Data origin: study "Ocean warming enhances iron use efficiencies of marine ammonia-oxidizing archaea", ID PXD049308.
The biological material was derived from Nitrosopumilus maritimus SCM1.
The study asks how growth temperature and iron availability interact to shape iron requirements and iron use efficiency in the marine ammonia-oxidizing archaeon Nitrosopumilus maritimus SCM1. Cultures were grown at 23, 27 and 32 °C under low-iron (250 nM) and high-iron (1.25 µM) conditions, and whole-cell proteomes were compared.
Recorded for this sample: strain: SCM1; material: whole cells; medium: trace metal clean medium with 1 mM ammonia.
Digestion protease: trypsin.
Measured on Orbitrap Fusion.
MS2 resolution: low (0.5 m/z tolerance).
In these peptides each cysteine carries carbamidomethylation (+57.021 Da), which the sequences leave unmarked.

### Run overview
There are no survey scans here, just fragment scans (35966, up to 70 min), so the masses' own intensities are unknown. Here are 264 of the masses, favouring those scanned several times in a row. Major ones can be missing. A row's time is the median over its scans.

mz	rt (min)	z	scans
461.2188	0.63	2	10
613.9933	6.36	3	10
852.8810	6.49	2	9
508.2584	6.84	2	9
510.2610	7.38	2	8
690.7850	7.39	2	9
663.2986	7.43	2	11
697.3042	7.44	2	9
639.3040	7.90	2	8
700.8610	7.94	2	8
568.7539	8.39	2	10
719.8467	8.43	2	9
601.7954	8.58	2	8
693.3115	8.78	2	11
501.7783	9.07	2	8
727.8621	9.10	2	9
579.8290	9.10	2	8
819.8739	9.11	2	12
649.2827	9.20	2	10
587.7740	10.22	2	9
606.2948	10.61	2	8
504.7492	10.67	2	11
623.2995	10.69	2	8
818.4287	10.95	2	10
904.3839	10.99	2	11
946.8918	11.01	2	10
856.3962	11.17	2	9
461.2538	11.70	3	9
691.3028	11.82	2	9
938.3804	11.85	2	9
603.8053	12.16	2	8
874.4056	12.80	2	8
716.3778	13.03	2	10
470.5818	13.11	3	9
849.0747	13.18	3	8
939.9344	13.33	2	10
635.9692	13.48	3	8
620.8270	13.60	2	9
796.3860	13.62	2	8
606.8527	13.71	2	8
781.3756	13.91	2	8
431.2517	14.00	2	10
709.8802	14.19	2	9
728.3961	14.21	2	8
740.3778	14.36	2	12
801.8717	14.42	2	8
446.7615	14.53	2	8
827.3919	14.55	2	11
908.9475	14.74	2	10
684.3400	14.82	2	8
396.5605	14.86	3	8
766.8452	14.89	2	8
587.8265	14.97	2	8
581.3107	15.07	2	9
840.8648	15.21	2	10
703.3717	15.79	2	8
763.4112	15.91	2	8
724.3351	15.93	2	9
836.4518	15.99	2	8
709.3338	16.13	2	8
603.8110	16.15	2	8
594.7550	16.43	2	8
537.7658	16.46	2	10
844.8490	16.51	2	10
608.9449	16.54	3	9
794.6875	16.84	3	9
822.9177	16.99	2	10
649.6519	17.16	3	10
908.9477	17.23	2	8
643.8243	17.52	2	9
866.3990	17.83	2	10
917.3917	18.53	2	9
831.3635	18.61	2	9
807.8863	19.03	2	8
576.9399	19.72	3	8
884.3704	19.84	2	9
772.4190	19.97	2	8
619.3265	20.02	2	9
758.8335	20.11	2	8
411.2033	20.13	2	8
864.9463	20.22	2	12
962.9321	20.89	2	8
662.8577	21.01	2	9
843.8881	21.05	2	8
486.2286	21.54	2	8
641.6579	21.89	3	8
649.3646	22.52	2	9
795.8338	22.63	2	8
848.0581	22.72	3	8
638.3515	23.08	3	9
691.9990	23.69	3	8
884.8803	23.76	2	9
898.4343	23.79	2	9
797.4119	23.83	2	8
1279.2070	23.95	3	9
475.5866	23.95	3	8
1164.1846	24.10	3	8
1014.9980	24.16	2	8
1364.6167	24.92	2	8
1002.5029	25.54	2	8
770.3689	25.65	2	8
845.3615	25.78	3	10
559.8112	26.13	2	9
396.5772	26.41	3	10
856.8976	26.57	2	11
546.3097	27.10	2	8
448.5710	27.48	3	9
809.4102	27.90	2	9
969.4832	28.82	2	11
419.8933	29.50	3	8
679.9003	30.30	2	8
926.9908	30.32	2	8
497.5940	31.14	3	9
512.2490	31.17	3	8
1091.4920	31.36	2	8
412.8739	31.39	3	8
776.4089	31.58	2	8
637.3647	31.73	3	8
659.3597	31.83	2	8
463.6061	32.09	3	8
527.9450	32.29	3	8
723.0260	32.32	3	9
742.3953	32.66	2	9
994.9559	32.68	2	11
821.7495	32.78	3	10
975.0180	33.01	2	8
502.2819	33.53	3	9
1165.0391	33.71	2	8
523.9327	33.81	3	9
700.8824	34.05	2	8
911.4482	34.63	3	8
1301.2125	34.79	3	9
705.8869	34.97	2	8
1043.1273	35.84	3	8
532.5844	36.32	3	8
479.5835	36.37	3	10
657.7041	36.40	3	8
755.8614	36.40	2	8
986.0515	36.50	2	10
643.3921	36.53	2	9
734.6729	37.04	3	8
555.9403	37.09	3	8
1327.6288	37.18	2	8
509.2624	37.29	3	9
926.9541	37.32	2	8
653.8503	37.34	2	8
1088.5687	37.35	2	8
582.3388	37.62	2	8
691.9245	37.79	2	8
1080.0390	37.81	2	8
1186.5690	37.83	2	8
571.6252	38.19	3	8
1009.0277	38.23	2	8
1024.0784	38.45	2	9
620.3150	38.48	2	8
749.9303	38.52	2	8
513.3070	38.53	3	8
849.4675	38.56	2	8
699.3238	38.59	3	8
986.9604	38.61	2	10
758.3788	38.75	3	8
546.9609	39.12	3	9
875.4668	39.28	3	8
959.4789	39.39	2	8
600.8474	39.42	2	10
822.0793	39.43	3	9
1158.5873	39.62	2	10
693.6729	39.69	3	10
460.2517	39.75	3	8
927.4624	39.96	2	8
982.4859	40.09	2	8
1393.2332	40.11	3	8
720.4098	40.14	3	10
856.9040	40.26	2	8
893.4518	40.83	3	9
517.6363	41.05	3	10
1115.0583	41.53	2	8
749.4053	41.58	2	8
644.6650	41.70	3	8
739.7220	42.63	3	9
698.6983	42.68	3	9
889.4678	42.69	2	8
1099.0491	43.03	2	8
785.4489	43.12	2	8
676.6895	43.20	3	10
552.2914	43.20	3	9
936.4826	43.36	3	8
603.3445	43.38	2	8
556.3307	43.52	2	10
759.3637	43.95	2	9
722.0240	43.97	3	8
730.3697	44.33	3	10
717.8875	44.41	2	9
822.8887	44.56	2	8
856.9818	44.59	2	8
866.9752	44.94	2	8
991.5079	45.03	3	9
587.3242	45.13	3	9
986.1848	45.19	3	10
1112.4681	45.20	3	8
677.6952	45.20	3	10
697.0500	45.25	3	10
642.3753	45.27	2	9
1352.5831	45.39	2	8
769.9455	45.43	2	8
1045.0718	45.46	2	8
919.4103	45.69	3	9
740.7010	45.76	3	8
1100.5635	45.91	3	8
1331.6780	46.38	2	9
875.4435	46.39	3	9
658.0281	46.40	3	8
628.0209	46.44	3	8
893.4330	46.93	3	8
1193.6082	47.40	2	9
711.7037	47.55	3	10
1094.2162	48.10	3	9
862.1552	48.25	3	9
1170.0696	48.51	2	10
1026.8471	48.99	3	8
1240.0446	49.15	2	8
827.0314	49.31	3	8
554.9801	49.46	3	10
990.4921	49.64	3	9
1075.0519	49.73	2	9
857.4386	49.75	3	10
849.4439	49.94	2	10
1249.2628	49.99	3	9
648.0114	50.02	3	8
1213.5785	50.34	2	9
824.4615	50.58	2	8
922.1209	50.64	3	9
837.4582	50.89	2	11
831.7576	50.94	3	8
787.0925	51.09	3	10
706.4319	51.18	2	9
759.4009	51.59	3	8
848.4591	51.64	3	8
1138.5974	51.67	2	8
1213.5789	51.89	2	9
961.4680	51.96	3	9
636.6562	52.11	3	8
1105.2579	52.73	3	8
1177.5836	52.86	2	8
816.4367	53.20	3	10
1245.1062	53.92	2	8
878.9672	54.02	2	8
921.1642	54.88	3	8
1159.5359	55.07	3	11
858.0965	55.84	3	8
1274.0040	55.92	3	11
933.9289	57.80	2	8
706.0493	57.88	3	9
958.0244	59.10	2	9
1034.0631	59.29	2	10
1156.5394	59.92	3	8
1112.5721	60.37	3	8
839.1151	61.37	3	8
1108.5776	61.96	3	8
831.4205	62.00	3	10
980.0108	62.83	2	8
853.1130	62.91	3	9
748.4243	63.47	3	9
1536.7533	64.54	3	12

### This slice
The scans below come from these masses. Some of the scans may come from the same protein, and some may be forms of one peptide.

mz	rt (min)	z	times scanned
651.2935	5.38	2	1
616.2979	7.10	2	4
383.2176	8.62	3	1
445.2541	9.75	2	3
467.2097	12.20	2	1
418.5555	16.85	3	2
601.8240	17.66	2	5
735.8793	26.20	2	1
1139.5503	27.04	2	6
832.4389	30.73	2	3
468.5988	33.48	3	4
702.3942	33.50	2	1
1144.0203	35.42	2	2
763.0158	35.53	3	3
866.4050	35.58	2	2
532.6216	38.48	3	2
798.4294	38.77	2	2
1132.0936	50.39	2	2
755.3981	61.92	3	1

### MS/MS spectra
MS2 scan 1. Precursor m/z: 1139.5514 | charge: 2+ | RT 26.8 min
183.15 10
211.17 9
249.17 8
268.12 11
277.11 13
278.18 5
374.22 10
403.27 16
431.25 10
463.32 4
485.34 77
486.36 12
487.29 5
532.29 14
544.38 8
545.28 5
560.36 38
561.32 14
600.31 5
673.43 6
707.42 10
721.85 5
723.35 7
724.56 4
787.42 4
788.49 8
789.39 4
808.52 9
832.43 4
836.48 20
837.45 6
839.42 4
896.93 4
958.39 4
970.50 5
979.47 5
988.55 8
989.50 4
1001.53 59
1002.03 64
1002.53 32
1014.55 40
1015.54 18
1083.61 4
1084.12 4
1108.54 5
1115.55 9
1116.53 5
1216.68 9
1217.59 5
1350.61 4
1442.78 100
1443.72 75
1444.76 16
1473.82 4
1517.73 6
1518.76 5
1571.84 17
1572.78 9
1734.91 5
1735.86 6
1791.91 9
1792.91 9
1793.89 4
Likeliest peptide: IYPLGYEPETTPESTDPNVR - 99%
From: Nitroreductase (Nmar_0709, A9A4B6)
What each peak is:
485.34,y4
600.31,y5
788.49,y7
1014.55,y9
1115.55,y10
1216.68,y11
673.43,y12^2
1442.78,y13
721.85,y13^2
1571.84,y14
1734.91,y15
1791.91,y16
1001.53,y18^2
277.11,b2
374.22,b3
544.38,b5
707.42,b6
836.48,b7
1793.89,b16
249.17,a2
808.52,a7
486.36,y4 isotope
789.39,y7 isotope
837.45,b7 isotope
1015.54,y9 isotope
1116.53,y10 isotope
1217.59,y11 isotope
1443.72,y13 isotope
1572.78,y14 isotope
1735.86,y15 isotope
1792.91,y16 isotope

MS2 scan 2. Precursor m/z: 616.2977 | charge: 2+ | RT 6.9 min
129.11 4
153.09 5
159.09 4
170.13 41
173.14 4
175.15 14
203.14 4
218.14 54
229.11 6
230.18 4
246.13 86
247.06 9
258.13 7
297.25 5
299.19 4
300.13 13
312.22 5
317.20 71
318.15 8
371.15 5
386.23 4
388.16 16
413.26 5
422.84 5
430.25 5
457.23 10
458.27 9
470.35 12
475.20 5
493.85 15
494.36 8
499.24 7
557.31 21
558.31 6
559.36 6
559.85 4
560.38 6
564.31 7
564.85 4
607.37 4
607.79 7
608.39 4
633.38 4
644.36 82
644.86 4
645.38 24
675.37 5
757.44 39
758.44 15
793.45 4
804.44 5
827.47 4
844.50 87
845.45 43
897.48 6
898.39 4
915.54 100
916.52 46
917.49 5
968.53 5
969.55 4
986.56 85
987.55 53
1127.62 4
Likeliest peptide: NMAASISSGTHR - 99%
From: Flavin prenyltransferase UbiX (ubiX, A9A5F6)
What each peak is:
175.15,y1
312.22,y2
413.26,y3
470.35,y4
557.31,y5
644.36,y6
757.44,y7
844.50,y8
422.84,y8^2
915.54,y9
986.56,y10
493.85,y10^2
246.13,b2
317.20,b3
388.16,b4
475.20,b5
675.37,b7
827.47,y8-NH3
897.48,y9-H2O
968.53,y10-H2O
229.11,b2-NH3
299.19,b3-H2O
300.13,b3-NH3
371.15,b4-NH3
457.23,b5-H2O
218.14,a2
607.37,precursor-H2O^2
558.31,y5 isotope
758.44,y7 isotope
845.45,y8 isotope
916.52,y9 isotope
987.55,y10 isotope

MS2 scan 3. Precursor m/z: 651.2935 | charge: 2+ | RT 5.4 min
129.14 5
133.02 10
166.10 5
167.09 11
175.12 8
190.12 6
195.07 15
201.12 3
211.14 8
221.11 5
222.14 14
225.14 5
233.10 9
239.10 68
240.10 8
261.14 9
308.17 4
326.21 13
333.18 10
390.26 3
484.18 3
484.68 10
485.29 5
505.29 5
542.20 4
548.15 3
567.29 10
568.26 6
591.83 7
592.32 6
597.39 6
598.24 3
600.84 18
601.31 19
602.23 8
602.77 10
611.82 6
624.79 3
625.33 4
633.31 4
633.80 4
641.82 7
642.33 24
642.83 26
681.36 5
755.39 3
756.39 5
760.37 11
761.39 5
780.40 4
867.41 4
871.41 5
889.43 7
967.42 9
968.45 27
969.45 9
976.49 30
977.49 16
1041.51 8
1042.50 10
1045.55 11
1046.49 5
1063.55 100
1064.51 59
Likeliest peptide: THSSEYTYGTR - 99%
From: Rhomboid family protein (Nmar_1635, A9A653)
What each peak is:
175.12,y1
333.18,y3
597.39,y5
760.37,y6
889.43,y7
976.49,y8
1063.55,y9
600.84,y10^2
239.10,b2
326.21,b3
542.20,b5
969.45,b8
871.41,y7-H2O
1045.55,y9-H2O
221.11,b2-H2O
222.14,b2-NH3
308.17,b3-H2O
211.14,a2
642.33,precursor-H2O^2
761.39,y6 isotope
977.49,y8 isotope
1064.51,y9 isotope

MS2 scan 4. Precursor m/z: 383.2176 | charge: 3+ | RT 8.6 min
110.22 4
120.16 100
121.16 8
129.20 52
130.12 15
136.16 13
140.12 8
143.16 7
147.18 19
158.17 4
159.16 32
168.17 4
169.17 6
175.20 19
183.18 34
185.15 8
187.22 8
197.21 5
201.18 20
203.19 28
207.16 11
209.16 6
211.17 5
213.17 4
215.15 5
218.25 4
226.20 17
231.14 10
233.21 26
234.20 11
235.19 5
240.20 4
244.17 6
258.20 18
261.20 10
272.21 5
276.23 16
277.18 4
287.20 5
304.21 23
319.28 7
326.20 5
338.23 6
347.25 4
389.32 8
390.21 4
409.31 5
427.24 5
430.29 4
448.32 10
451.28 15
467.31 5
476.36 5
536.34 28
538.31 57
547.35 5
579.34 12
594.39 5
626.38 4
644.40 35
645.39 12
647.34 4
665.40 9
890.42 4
Likeliest peptide: FLDKPVETAK - 99%
From: Nitroreductase (Nmar_0709, A9A4B6)
What each peak is:
147.18,y1
218.25,y2
319.28,y3
448.32,y4
547.35,y5
644.40,y6
261.20,b2
129.20,y1-H2O
201.18,y2-NH3
430.29,y4-H2O
233.21,a2
120.16,immonium F
645.39,y6 isotope

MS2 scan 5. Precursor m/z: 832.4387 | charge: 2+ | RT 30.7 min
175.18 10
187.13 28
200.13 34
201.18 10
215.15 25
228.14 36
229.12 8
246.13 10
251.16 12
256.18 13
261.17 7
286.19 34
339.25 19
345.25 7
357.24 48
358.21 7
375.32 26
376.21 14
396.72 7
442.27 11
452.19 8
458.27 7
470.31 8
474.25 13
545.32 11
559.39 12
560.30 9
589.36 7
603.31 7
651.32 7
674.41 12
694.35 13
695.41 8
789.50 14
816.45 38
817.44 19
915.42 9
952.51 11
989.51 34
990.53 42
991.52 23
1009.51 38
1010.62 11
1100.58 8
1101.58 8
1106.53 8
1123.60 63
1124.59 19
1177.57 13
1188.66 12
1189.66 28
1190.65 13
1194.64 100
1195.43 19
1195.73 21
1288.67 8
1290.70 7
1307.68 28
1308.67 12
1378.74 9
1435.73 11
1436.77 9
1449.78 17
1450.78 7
Likeliest peptide: TLAAIANGYDDTLVAR - 99%
From: Flavin prenyltransferase UbiX (ubiX, A9A5F6)
What each peak is:
175.18,y1
246.13,y2
345.25,y3
458.27,y4
559.39,y5
674.41,y6
789.50,y7
952.51,y8
1009.51,y9
1123.60,y10
1194.64,y11
1307.68,y12
1378.74,y13
1449.78,y14
215.15,b2
286.19,b3
357.24,b4
470.31,b5
990.53,b10
228.14,y2-H2O
1106.53,y10-NH3
1177.57,y11-NH3
1290.70,y12-NH3
339.25,b4-H2O
452.19,b5-H2O
694.35,b8-H2O
1188.66,b12-H2O
1189.66,b12-NH3
187.13,a2
442.27,a5
358.21,b4 isotope
1010.62,y9 isotope
1124.59,y10 isotope
1190.65,b12-NH3 isotope
1308.67,y12 isotope
1450.78,y14 isotope

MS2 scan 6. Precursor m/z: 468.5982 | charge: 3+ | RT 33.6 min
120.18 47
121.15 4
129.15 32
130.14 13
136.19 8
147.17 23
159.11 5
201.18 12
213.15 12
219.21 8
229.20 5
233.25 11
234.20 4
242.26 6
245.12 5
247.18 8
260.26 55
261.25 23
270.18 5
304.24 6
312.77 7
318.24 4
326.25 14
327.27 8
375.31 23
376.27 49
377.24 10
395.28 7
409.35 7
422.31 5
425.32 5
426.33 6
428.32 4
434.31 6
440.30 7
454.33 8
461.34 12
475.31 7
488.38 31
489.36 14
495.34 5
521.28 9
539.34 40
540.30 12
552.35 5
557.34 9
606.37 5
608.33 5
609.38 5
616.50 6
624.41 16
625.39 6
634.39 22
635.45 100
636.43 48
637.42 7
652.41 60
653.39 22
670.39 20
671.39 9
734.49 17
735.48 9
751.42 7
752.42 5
Likeliest peptide: ESKPDIVFLDIK - 99%
From: Response regulator receiver protein (Nmar_1248, A9A1G5)
What each peak is:
147.17,y1
260.26,y2
375.31,y3
488.38,y4
635.45,y5
318.24,y5^2
734.49,y6
557.34,b5
670.39,b6
129.15,y1-H2O
242.26,y2-H2O
539.34,b5-H2O
652.41,b6-H2O
751.42,b7-H2O
376.27,b7-H2O^2
120.18,immonium F
489.36,y4 isotope
636.43,y5 isotope
653.39,b6-H2O isotope
671.39,b6 isotope
735.48,y6 isotope

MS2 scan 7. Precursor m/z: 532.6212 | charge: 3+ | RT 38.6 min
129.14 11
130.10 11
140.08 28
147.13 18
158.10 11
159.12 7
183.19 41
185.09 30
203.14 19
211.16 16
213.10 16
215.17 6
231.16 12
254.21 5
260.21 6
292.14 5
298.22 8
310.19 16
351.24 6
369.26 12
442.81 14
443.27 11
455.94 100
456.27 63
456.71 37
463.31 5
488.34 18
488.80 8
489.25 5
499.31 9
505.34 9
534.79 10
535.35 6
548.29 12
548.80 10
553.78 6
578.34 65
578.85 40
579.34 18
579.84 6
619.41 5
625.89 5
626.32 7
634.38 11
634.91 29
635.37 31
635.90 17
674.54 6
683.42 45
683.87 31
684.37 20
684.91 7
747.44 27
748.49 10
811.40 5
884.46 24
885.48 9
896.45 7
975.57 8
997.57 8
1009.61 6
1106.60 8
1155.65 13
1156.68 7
Likeliest peptide: ETPLSAIHLENMLK - 99%
From: Flavin prenyltransferase UbiX (ubiX, A9A5F6)
What each peak is:
147.13,y1
260.21,y2
505.34,y4
634.38,y5
747.44,y6
884.46,y7
442.81,y7^2
997.57,y8
499.31,y8^2
534.79,y9^2
1155.65,y10
578.34,y10^2
634.91,y11^2
683.42,y12^2
455.94,y12^3
231.16,b2
129.14,y1-H2O
488.34,y4-NH3
625.89,y11-H2O^2
674.54,y12-H2O^2
213.10,b2-H2O
310.19,b3-H2O
203.14,a2
748.49,y6 isotope
885.48,y7 isotope
1156.68,y10 isotope

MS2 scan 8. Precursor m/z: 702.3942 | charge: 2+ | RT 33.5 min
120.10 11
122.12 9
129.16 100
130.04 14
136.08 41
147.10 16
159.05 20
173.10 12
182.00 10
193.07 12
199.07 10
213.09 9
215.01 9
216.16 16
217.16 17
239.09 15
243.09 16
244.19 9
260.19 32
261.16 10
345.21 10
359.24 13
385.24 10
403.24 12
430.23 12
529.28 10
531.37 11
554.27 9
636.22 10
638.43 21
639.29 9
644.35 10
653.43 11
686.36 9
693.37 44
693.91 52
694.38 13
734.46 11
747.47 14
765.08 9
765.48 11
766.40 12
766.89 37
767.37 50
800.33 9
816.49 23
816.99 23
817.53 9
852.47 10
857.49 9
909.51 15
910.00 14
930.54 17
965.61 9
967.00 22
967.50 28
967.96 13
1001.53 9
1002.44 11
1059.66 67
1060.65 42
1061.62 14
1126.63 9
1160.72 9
The same neutral mass as scan 6, at another charge and at about the same time. The peaks in common include scan 6's y1, y2 and y6.
Likeliest peptide: ESKPDIVFLDIK - 98%
From: Response regulator receiver protein (Nmar_1248, A9A1G5)
What each peak is:
147.10,y1
260.19,y2
734.46,y6
1059.66,y9
217.16,b2
345.21,b3
129.16,y1-H2O
243.09,y2-NH3
199.07,b2-H2O
653.43,b6-NH3
1126.63,b10-H2O
529.28,a5
693.37,precursor-H2O^2
120.10,immonium F
1060.65,y9 isotope

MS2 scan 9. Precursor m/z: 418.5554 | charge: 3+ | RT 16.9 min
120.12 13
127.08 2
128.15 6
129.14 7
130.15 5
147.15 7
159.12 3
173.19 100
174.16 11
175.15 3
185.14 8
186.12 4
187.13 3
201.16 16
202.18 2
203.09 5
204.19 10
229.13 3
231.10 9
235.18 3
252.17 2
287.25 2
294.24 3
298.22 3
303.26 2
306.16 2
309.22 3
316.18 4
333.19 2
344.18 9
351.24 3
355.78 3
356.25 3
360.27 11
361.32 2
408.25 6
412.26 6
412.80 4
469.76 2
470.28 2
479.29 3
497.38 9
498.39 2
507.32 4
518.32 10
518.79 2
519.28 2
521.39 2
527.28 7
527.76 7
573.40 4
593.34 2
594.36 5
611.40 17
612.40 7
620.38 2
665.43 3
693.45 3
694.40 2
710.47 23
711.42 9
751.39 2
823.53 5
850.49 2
Likeliest peptide: SIDDIVNHGVGK - 99%
From: Flavin prenyltransferase UbiX (ubiX, A9A5F6)
What each peak is:
147.15,y1
204.19,y2
303.26,y3
360.27,y4
497.38,y5
611.40,y6
710.47,y7
355.78,y7^2
823.53,y8
412.26,y8^2
469.76,y9^2
201.16,b2
316.18,b3
129.14,y1-H2O
479.29,y5-H2O
518.32,y10-H2O^2
298.22,b3-H2O
173.19,a2
361.32,y4 isotope
498.39,y5 isotope
612.40,y6 isotope
711.42,y7 isotope

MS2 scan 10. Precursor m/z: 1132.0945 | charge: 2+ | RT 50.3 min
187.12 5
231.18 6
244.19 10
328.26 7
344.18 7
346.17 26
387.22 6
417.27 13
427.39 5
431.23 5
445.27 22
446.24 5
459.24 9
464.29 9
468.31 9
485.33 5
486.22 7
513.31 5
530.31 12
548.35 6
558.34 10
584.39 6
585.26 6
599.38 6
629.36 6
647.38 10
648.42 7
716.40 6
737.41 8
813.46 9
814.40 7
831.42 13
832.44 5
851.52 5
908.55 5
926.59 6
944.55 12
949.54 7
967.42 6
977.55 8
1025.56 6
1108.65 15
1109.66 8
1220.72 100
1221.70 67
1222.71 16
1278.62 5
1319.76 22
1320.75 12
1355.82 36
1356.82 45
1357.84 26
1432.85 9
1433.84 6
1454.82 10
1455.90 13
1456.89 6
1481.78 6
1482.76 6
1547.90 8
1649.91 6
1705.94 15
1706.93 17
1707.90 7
Likeliest peptide: VMDVIGTDLVPSSVLCIGYPK - 99%
From: Nitroreductase (Nmar_0709, A9A4B6)
What each peak is:
244.19,y2
464.29,y4
737.41,y6
949.54,y8
1220.72,y11
1319.76,y12
1432.85,y13
1547.90,y14
1705.94,y16
231.18,b2
346.17,b3
445.27,b4
558.34,b5
716.40,b7
831.42,b8
944.55,b9
328.26,b3-H2O
427.39,b4-H2O
813.46,b8-H2O
926.59,b9-H2O
1025.56,b10-H2O
417.27,a4
530.31,a5
1221.70,y11 isotope
1320.75,y12 isotope
1433.84,y13 isotope
1706.93,y16 isotope

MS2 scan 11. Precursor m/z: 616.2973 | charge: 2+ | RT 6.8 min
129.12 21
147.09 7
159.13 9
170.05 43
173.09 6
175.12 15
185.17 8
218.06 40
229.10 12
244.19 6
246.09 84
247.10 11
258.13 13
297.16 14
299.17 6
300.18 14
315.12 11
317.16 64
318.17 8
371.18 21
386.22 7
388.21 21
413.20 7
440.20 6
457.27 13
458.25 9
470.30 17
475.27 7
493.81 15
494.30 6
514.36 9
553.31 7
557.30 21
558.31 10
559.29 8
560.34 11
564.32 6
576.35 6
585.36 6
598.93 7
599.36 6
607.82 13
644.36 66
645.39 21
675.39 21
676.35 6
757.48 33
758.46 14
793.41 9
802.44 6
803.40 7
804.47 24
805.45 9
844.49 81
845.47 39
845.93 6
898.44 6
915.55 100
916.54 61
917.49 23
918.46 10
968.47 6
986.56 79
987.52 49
Same precursor as scan 2 and at about the same time. The peaks in common include that scan's y4, y5, y6, y7, y8, y9, y10 and y10^2.
Likeliest peptide: NMAASISSGTHR - 99%
From: Flavin prenyltransferase UbiX (ubiX, A9A5F6)
What each peak is:
175.12,y1
413.20,y3
470.30,y4
557.30,y5
644.36,y6
757.48,y7
844.49,y8
915.55,y9
986.56,y10
493.81,y10^2
246.09,b2
317.16,b3
388.21,b4
475.27,b5
675.39,b7
898.44,y9-NH3
968.47,y10-H2O
229.10,b2-NH3
299.17,b3-H2O
300.18,b3-NH3
371.18,b4-NH3
457.27,b5-H2O
802.44,b9-NH3
218.06,a2
560.34,a6
558.31,y5 isotope
645.39,y6 isotope
676.35,b7 isotope
758.46,y7 isotope
845.47,y8 isotope
916.54,y9 isotope
987.52,y10 isotope

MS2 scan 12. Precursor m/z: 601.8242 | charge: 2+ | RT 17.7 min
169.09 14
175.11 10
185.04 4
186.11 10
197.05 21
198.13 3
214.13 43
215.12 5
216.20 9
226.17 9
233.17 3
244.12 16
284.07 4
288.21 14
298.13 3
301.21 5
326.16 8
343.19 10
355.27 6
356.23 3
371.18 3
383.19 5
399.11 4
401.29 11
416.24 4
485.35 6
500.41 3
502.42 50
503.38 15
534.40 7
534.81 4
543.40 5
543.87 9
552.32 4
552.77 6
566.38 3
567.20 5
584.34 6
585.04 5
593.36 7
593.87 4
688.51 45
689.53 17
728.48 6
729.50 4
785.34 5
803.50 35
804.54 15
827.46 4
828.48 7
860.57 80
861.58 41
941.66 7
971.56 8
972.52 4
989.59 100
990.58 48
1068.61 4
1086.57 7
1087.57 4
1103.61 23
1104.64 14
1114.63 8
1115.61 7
Likeliest peptide: VNEGDSVTILR - 99%
From: Large ribosomal subunit protein uL24 (rpl24, A9A5I4)
What each peak is:
175.11,y1
288.21,y2
401.29,y3
502.42,y4
301.21,y5^2
688.51,y6
803.50,y7
860.57,y8
989.59,y9
1103.61,y10
552.32,y10^2
214.13,b2
343.19,b3
485.35,y4-NH3
971.56,y9-H2O
1086.57,y10-NH3
197.05,b2-NH3
326.16,b3-NH3
383.19,b4-NH3
785.34,b8-NH3
186.11,a2
503.38,y4 isotope
689.53,y6 isotope
804.54,y7 isotope
861.58,y8 isotope
990.58,y9 isotope
1087.57,y10-NH3 isotope
1104.64,y10 isotope

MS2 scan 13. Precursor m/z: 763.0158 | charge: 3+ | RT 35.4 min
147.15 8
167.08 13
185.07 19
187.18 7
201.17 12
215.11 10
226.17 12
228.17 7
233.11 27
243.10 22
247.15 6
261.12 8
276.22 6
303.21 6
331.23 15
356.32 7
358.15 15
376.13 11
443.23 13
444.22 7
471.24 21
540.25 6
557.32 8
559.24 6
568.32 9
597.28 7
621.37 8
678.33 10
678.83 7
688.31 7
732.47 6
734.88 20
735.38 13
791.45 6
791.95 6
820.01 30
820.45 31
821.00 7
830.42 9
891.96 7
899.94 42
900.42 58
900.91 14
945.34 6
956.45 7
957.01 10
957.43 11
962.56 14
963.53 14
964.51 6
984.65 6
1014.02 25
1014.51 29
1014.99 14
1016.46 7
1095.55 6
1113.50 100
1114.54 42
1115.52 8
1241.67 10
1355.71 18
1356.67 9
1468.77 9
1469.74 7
Likeliest peptide: EMDLCGIINKPADFDEYEK - 99%
From: Response regulator receiver protein (Nmar_1248, A9A1G5)
What each peak is:
147.15,y1
276.22,y2
568.32,y4
830.42,y6
945.34,y7
1016.46,y8
1113.50,y9
557.32,y9^2
1241.67,y10
621.37,y10^2
1355.71,y11
1468.77,y12
734.88,y12^2
820.01,y14^2
899.94,y15^2
956.45,y16^2
1014.02,y17^2
261.12,b2
376.13,b3
1095.55,y9-H2O
243.10,b2-H2O
358.15,b3-H2O
471.24,b4-H2O
688.31,b6-H2O
233.11,a2
678.33,y11^2 or a6
1114.54,y9 isotope
1356.67,y11 isotope
1469.74,y12 isotope

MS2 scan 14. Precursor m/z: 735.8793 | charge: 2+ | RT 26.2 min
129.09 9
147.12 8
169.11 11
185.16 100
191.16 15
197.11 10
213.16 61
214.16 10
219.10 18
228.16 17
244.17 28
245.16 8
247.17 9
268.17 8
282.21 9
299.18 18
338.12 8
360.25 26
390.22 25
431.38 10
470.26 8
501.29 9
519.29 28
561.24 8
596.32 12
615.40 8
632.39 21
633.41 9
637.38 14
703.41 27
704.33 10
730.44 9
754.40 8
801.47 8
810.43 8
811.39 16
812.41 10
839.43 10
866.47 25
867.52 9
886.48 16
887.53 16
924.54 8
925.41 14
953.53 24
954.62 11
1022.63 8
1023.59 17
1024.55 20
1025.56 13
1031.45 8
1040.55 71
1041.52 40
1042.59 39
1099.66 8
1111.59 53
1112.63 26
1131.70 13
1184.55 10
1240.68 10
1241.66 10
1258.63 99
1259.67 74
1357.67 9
Likeliest peptide: IVFASSYALENEK - 99%
From: Response regulator receiver protein (Nmar_1248, A9A1G5)
What each peak is:
147.12,y1
390.22,y3
519.29,y4
632.39,y5
703.41,y6
866.47,y7
953.53,y8
1040.55,y9
1111.59,y10
1258.63,y11
1357.67,y12
213.16,b2
360.25,b3
431.38,b4
839.43,b8
129.09,y1-H2O
615.40,y5-NH3
1022.63,y9-H2O
185.16,a2
924.54,a9
501.29,y4-H2O or b5-NH3
633.41,y5 isotope
704.33,y6 isotope
867.52,y7 isotope
954.62,y8 isotope
1041.52,y9 isotope
1112.63,y10 isotope
1259.67,y11 isotope

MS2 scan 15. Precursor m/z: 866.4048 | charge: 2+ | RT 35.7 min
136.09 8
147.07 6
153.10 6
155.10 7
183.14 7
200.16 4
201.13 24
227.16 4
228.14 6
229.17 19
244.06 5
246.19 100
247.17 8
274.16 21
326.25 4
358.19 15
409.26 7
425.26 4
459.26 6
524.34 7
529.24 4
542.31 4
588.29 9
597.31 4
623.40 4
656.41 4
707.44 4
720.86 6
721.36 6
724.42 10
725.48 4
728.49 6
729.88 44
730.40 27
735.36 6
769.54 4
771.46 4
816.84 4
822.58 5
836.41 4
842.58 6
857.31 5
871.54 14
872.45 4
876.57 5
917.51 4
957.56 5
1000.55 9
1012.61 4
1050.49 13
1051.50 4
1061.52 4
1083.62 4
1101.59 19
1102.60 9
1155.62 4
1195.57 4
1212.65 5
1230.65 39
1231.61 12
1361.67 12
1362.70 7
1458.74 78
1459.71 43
Likeliest peptide: CIPMETEFTVDYVK - 99%
From: Flavin prenyltransferase UbiX (ubiX, A9A5F6)
What each peak is:
147.07,y1
409.26,y3
524.34,y4
623.40,y5
724.42,y6
871.54,y7
1000.55,y8
1101.59,y9
1230.65,y10
1361.67,y11
1458.74,y12
729.88,y12^2
274.16,b2
228.14,y2-H2O
229.17,y2-NH3
707.44,y6-NH3
1083.62,y9-H2O
1212.65,y10-H2O
246.19,y2 or a2
136.09,immonium Y
725.48,y6 isotope
872.45,y7 isotope
1102.60,y9 isotope
1231.61,y10 isotope
1362.70,y11 isotope
1459.71,y12 isotope

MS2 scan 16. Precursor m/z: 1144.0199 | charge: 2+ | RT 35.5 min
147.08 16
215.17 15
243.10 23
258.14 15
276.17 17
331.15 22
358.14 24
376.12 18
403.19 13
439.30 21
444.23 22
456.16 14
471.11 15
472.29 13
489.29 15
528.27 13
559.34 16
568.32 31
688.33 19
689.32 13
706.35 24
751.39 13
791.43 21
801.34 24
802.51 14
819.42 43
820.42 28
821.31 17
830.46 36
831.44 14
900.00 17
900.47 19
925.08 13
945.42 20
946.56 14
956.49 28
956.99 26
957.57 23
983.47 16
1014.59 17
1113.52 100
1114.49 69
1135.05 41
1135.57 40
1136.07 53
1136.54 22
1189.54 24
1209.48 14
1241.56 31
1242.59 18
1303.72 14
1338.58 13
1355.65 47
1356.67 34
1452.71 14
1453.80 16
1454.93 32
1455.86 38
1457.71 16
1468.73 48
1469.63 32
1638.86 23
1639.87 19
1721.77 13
Same neutral mass as scan 13, in a different charge state and at about the same time. Shared peaks include that scan's y6, y7, y9, y10, y11, y12, y15^2 and y16^2.
Likeliest peptide: EMDLCGIINKPADFDEYEK - 99%
From: Response regulator receiver protein (Nmar_1248, A9A1G5)
What each peak is:
147.08,y1
276.17,y2
439.30,y3
568.32,y4
830.46,y6
945.42,y7
1113.52,y9
1241.56,y10
1355.65,y11
1468.73,y12
1638.86,y14
900.00,y15^2
956.49,y16^2
376.12,b3
489.29,b4
706.35,b6
819.42,b7
1457.71,b13
925.08,b16^2
258.14,y2-H2O
1338.58,y11-NH3
243.10,b2-H2O
358.14,b3-H2O
688.33,b6-H2O
801.34,b7-H2O
791.43,a7 or y13^2
1135.05,precursor-H2O^2
802.51,b7-H2O isotope
820.42,b7 isotope
831.44,y6 isotope
946.56,y7 isotope
1114.49,y9 isotope
1242.59,y10 isotope
1356.67,y11 isotope
1469.63,y12 isotope
1639.87,y14 isotope

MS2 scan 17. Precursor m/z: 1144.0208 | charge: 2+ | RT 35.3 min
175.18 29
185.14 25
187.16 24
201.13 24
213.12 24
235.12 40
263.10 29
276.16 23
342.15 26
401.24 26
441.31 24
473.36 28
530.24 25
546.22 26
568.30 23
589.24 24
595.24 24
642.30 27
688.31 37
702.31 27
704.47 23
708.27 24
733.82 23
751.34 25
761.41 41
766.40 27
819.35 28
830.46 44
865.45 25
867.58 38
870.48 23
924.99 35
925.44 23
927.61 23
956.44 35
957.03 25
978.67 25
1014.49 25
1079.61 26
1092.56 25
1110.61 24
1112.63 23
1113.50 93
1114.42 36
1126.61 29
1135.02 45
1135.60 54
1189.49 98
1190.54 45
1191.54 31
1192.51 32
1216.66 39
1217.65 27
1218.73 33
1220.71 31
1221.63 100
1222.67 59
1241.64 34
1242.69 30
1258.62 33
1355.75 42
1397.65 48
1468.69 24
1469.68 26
Same neutral mass as scan 13, in a different charge state and at about the same time. The peaks in common include scan 13's y2, y4, y6, y9, y10, y11, y12 and y16^2.
Likeliest peptide: EMDLCGIINKPADFDEYEK - 99%
From: Response regulator receiver protein (Nmar_1248, A9A1G5)
What each peak is:
276.16,y2
568.30,y4
830.46,y6
1113.50,y9
1241.64,y10
1355.75,y11
1468.69,y12
956.44,y16^2
1079.61,y18^2
819.35,b7
924.99,b16^2
688.31,b6-H2O
1135.02,precursor-H2O^2
1114.42,y9 isotope
1242.69,y10 isotope
1469.68,y12 isotope

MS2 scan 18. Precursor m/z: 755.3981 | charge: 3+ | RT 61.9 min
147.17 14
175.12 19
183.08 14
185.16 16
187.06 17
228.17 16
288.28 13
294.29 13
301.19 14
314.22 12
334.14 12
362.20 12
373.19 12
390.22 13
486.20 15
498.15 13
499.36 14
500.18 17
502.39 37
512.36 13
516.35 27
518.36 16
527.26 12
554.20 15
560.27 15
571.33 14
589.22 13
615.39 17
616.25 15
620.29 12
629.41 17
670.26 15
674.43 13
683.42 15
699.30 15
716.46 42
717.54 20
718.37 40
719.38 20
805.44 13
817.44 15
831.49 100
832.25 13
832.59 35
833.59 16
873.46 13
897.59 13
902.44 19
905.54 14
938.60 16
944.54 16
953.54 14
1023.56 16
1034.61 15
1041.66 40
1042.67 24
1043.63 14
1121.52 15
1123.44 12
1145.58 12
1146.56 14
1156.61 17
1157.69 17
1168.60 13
Likeliest peptide: no peptide assigned

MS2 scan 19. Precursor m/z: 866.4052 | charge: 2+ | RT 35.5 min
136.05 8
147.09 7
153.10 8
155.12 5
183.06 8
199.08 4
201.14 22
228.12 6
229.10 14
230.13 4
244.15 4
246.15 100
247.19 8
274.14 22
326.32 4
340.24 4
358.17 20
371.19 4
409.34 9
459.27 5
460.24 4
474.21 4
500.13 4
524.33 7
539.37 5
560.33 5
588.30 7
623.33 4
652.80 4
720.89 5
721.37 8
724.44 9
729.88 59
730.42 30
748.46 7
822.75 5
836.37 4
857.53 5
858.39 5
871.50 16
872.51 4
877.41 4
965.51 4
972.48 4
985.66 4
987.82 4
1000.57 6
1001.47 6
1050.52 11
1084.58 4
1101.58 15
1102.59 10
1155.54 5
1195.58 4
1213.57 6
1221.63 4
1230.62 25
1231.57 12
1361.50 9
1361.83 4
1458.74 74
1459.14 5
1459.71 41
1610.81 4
Same precursor as scan 15 and at about the same time. Recurring here: that scan's y6, y7, y8, y9, y10, y11, y12 and y12^2.
Likeliest peptide: CIPMETEFTVDYVK - 99%
From: Flavin prenyltransferase UbiX (ubiX, A9A5F6)
What each peak is:
147.09,y1
409.34,y3
524.33,y4
623.33,y5
724.44,y6
871.50,y7
1000.57,y8
1101.58,y9
1230.62,y10
1361.50,y11
1458.74,y12
729.88,y12^2
274.14,b2
371.19,b3
228.12,y2-H2O
229.10,y2-NH3
1084.58,y9-NH3
1213.57,y10-NH3
720.89,y12-H2O^2
474.21,a4
246.15,a2 or y2
857.53,precursor-H2O^2
136.05,immonium Y
872.51,y7 isotope
1102.59,y9 isotope
1231.57,y10 isotope

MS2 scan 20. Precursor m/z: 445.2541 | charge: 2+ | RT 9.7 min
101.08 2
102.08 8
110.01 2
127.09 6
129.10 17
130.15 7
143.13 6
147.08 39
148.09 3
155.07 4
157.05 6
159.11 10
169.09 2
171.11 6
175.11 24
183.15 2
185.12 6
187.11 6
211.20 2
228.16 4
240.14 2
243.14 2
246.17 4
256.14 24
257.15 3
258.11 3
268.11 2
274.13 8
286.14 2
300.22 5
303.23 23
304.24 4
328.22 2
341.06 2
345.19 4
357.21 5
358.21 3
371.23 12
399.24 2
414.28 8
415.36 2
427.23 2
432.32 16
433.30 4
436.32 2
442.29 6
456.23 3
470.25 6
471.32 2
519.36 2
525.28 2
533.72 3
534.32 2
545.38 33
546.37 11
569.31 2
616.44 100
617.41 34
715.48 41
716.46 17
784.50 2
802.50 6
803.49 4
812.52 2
Likeliest peptide: SSVAIEGVK - 99%
From: Large ribosomal subunit protein uL24 (rpl24, A9A5I4)
What each peak is:
303.23,y3
432.32,y4
545.38,y5
616.44,y6
715.48,y7
802.50,y8
175.11,b2
274.13,b3
345.19,b4
129.10,y1-H2O
228.16,y2-H2O
414.28,y4-H2O
784.50,y8-H2O
157.05,b2-H2O
256.14,b3-H2O
569.31,b6-H2O
147.08,a2 or y1
436.32,precursor-H2O^2
415.36,y4-H2O isotope
433.30,y4 isotope
546.37,y5 isotope
617.41,y6 isotope
716.46,y7 isotope
803.49,y8 isotope

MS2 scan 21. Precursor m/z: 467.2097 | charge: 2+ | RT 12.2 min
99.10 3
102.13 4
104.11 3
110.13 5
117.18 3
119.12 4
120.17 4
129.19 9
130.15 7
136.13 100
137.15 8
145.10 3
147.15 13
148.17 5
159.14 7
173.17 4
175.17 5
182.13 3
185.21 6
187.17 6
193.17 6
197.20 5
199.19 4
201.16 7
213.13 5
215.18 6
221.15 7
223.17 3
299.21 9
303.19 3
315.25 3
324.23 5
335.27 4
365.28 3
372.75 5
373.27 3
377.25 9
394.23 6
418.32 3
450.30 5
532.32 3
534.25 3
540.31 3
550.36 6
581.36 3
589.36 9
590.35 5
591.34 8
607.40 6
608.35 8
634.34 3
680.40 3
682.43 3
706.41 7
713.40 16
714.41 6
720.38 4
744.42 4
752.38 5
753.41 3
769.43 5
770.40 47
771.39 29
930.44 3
Likeliest peptide: YGYRPDY - 99%
From: Rhomboid family protein (Nmar_1635, A9A653)
What each peak is:
182.13,y1
394.23,y3
550.36,y4
713.40,y5
770.40,y6
221.15,b2
540.31,b4
532.32,y4-H2O
193.17,a2
714.41,y5 isotope
771.39,y6 isotope

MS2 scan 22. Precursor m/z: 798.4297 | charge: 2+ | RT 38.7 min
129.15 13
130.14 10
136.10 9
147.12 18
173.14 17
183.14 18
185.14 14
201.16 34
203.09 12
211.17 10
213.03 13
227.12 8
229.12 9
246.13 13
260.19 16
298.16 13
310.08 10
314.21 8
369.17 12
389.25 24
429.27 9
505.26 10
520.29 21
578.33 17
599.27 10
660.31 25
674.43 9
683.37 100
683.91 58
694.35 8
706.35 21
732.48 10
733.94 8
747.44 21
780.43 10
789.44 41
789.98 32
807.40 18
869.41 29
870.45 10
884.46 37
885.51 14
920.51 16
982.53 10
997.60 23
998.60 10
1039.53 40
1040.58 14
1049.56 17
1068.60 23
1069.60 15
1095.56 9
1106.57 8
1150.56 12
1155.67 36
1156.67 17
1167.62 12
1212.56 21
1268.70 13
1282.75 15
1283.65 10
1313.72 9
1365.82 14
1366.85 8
The same neutral mass as scan 7, at another charge and at about the same time. Recurring here: scan 7's y2, y4, y6, y7, y8, y10, y10^2 and y12^2.
Likeliest peptide: ETPLSAIHLENMLK - 99%
From: Flavin prenyltransferase UbiX (ubiX, A9A5F6)
What each peak is:
147.12,y1
260.19,y2
505.26,y4
747.44,y6
884.46,y7
997.60,y8
1068.60,y9
1155.67,y10
578.33,y10^2
1268.70,y11
1365.82,y12
683.37,y12^2
733.94,y13^2
599.27,b6
129.15,y1-H2O
213.03,b2-H2O
310.08,b3-H2O
694.35,b7-H2O
203.09,a2
789.44,precursor-H2O^2
885.51,y7 isotope
998.60,y8 isotope
1069.60,y9 isotope
1156.67,y10 isotope
1366.85,y12 isotope

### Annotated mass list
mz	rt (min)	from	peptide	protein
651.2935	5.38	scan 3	THSSEYTYGTR	Rhomboid family protein (A9A653)
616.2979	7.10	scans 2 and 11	NMAASISSGTHR	ubiX
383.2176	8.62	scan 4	FLDKPVETAK	Nitroreductase (A9A4B6)
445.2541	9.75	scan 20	SSVAIEGVK	rpl24
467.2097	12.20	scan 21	YGYRPDY	Rhomboid family protein (A9A653)
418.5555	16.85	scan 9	SIDDIVNHGVGK	ubiX
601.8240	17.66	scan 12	VNEGDSVTILR	rpl24
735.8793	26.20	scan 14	IVFASSYALENEK	Response regulator receiver protein (A9A1G5)
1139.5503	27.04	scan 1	IYPLGYEPETTPESTDPNVR	Nitroreductase (A9A4B6)
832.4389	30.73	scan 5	TLAAIANGYDDTLVAR	ubiX
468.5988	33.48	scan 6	ESKPDIVFLDIK	Response regulator receiver protein (A9A1G5)
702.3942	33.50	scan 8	ESKPDIVFLDIK	Response regulator receiver protein (A9A1G5)
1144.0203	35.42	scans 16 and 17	EMDLCGIINKPADFDEYEK	Response regulator receiver protein (A9A1G5)
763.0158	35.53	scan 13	EMDLCGIINKPADFDEYEK	Response regulator receiver protein (A9A1G5)
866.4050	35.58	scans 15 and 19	CIPMETEFTVDYVK	ubiX
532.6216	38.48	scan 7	ETPLSAIHLENMLK	ubiX
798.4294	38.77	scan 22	ETPLSAIHLENMLK	ubiX
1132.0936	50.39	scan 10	VMDVIGTDLVPSSVLCIGYPK	Nitroreductase (A9A4B6)
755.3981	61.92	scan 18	not assigned	-

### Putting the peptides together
- Scans 1, 4 and 10: 3 peptides of Nitroreductase (Nmar_0709, A9A4B6). These scans cover residues 10-29, 62-71 and 176-196 of its 215 residues.
- Scans 2, 5, 7, 9, 11, 15, 19 and 22: 5 peptides of Flavin prenyltransferase UbiX (ubiX, A9A5F6). These scans cover residues 41-54, 65-76, 89-104, 122-135 and 156-167 of its 185 residues.
- Scans 3 and 21: 2 peptides of Rhomboid family protein (Nmar_1635, A9A653). These scans cover residues 235-252 of its 252 residues.
- Scans 6, 8, 13, 14, 16 and 17: 3 peptides of Response regulator receiver protein (Nmar_1248, A9A1G5). These scans cover residues 24-35, 57-69 and 75-93 of its 102 residues.
- Scans 12 and 20: 2 peptides of Large ribosomal subunit protein uL24 (rpl24, A9A5I4). These scans cover residues 42-52 and 70-78 of its 168 residues.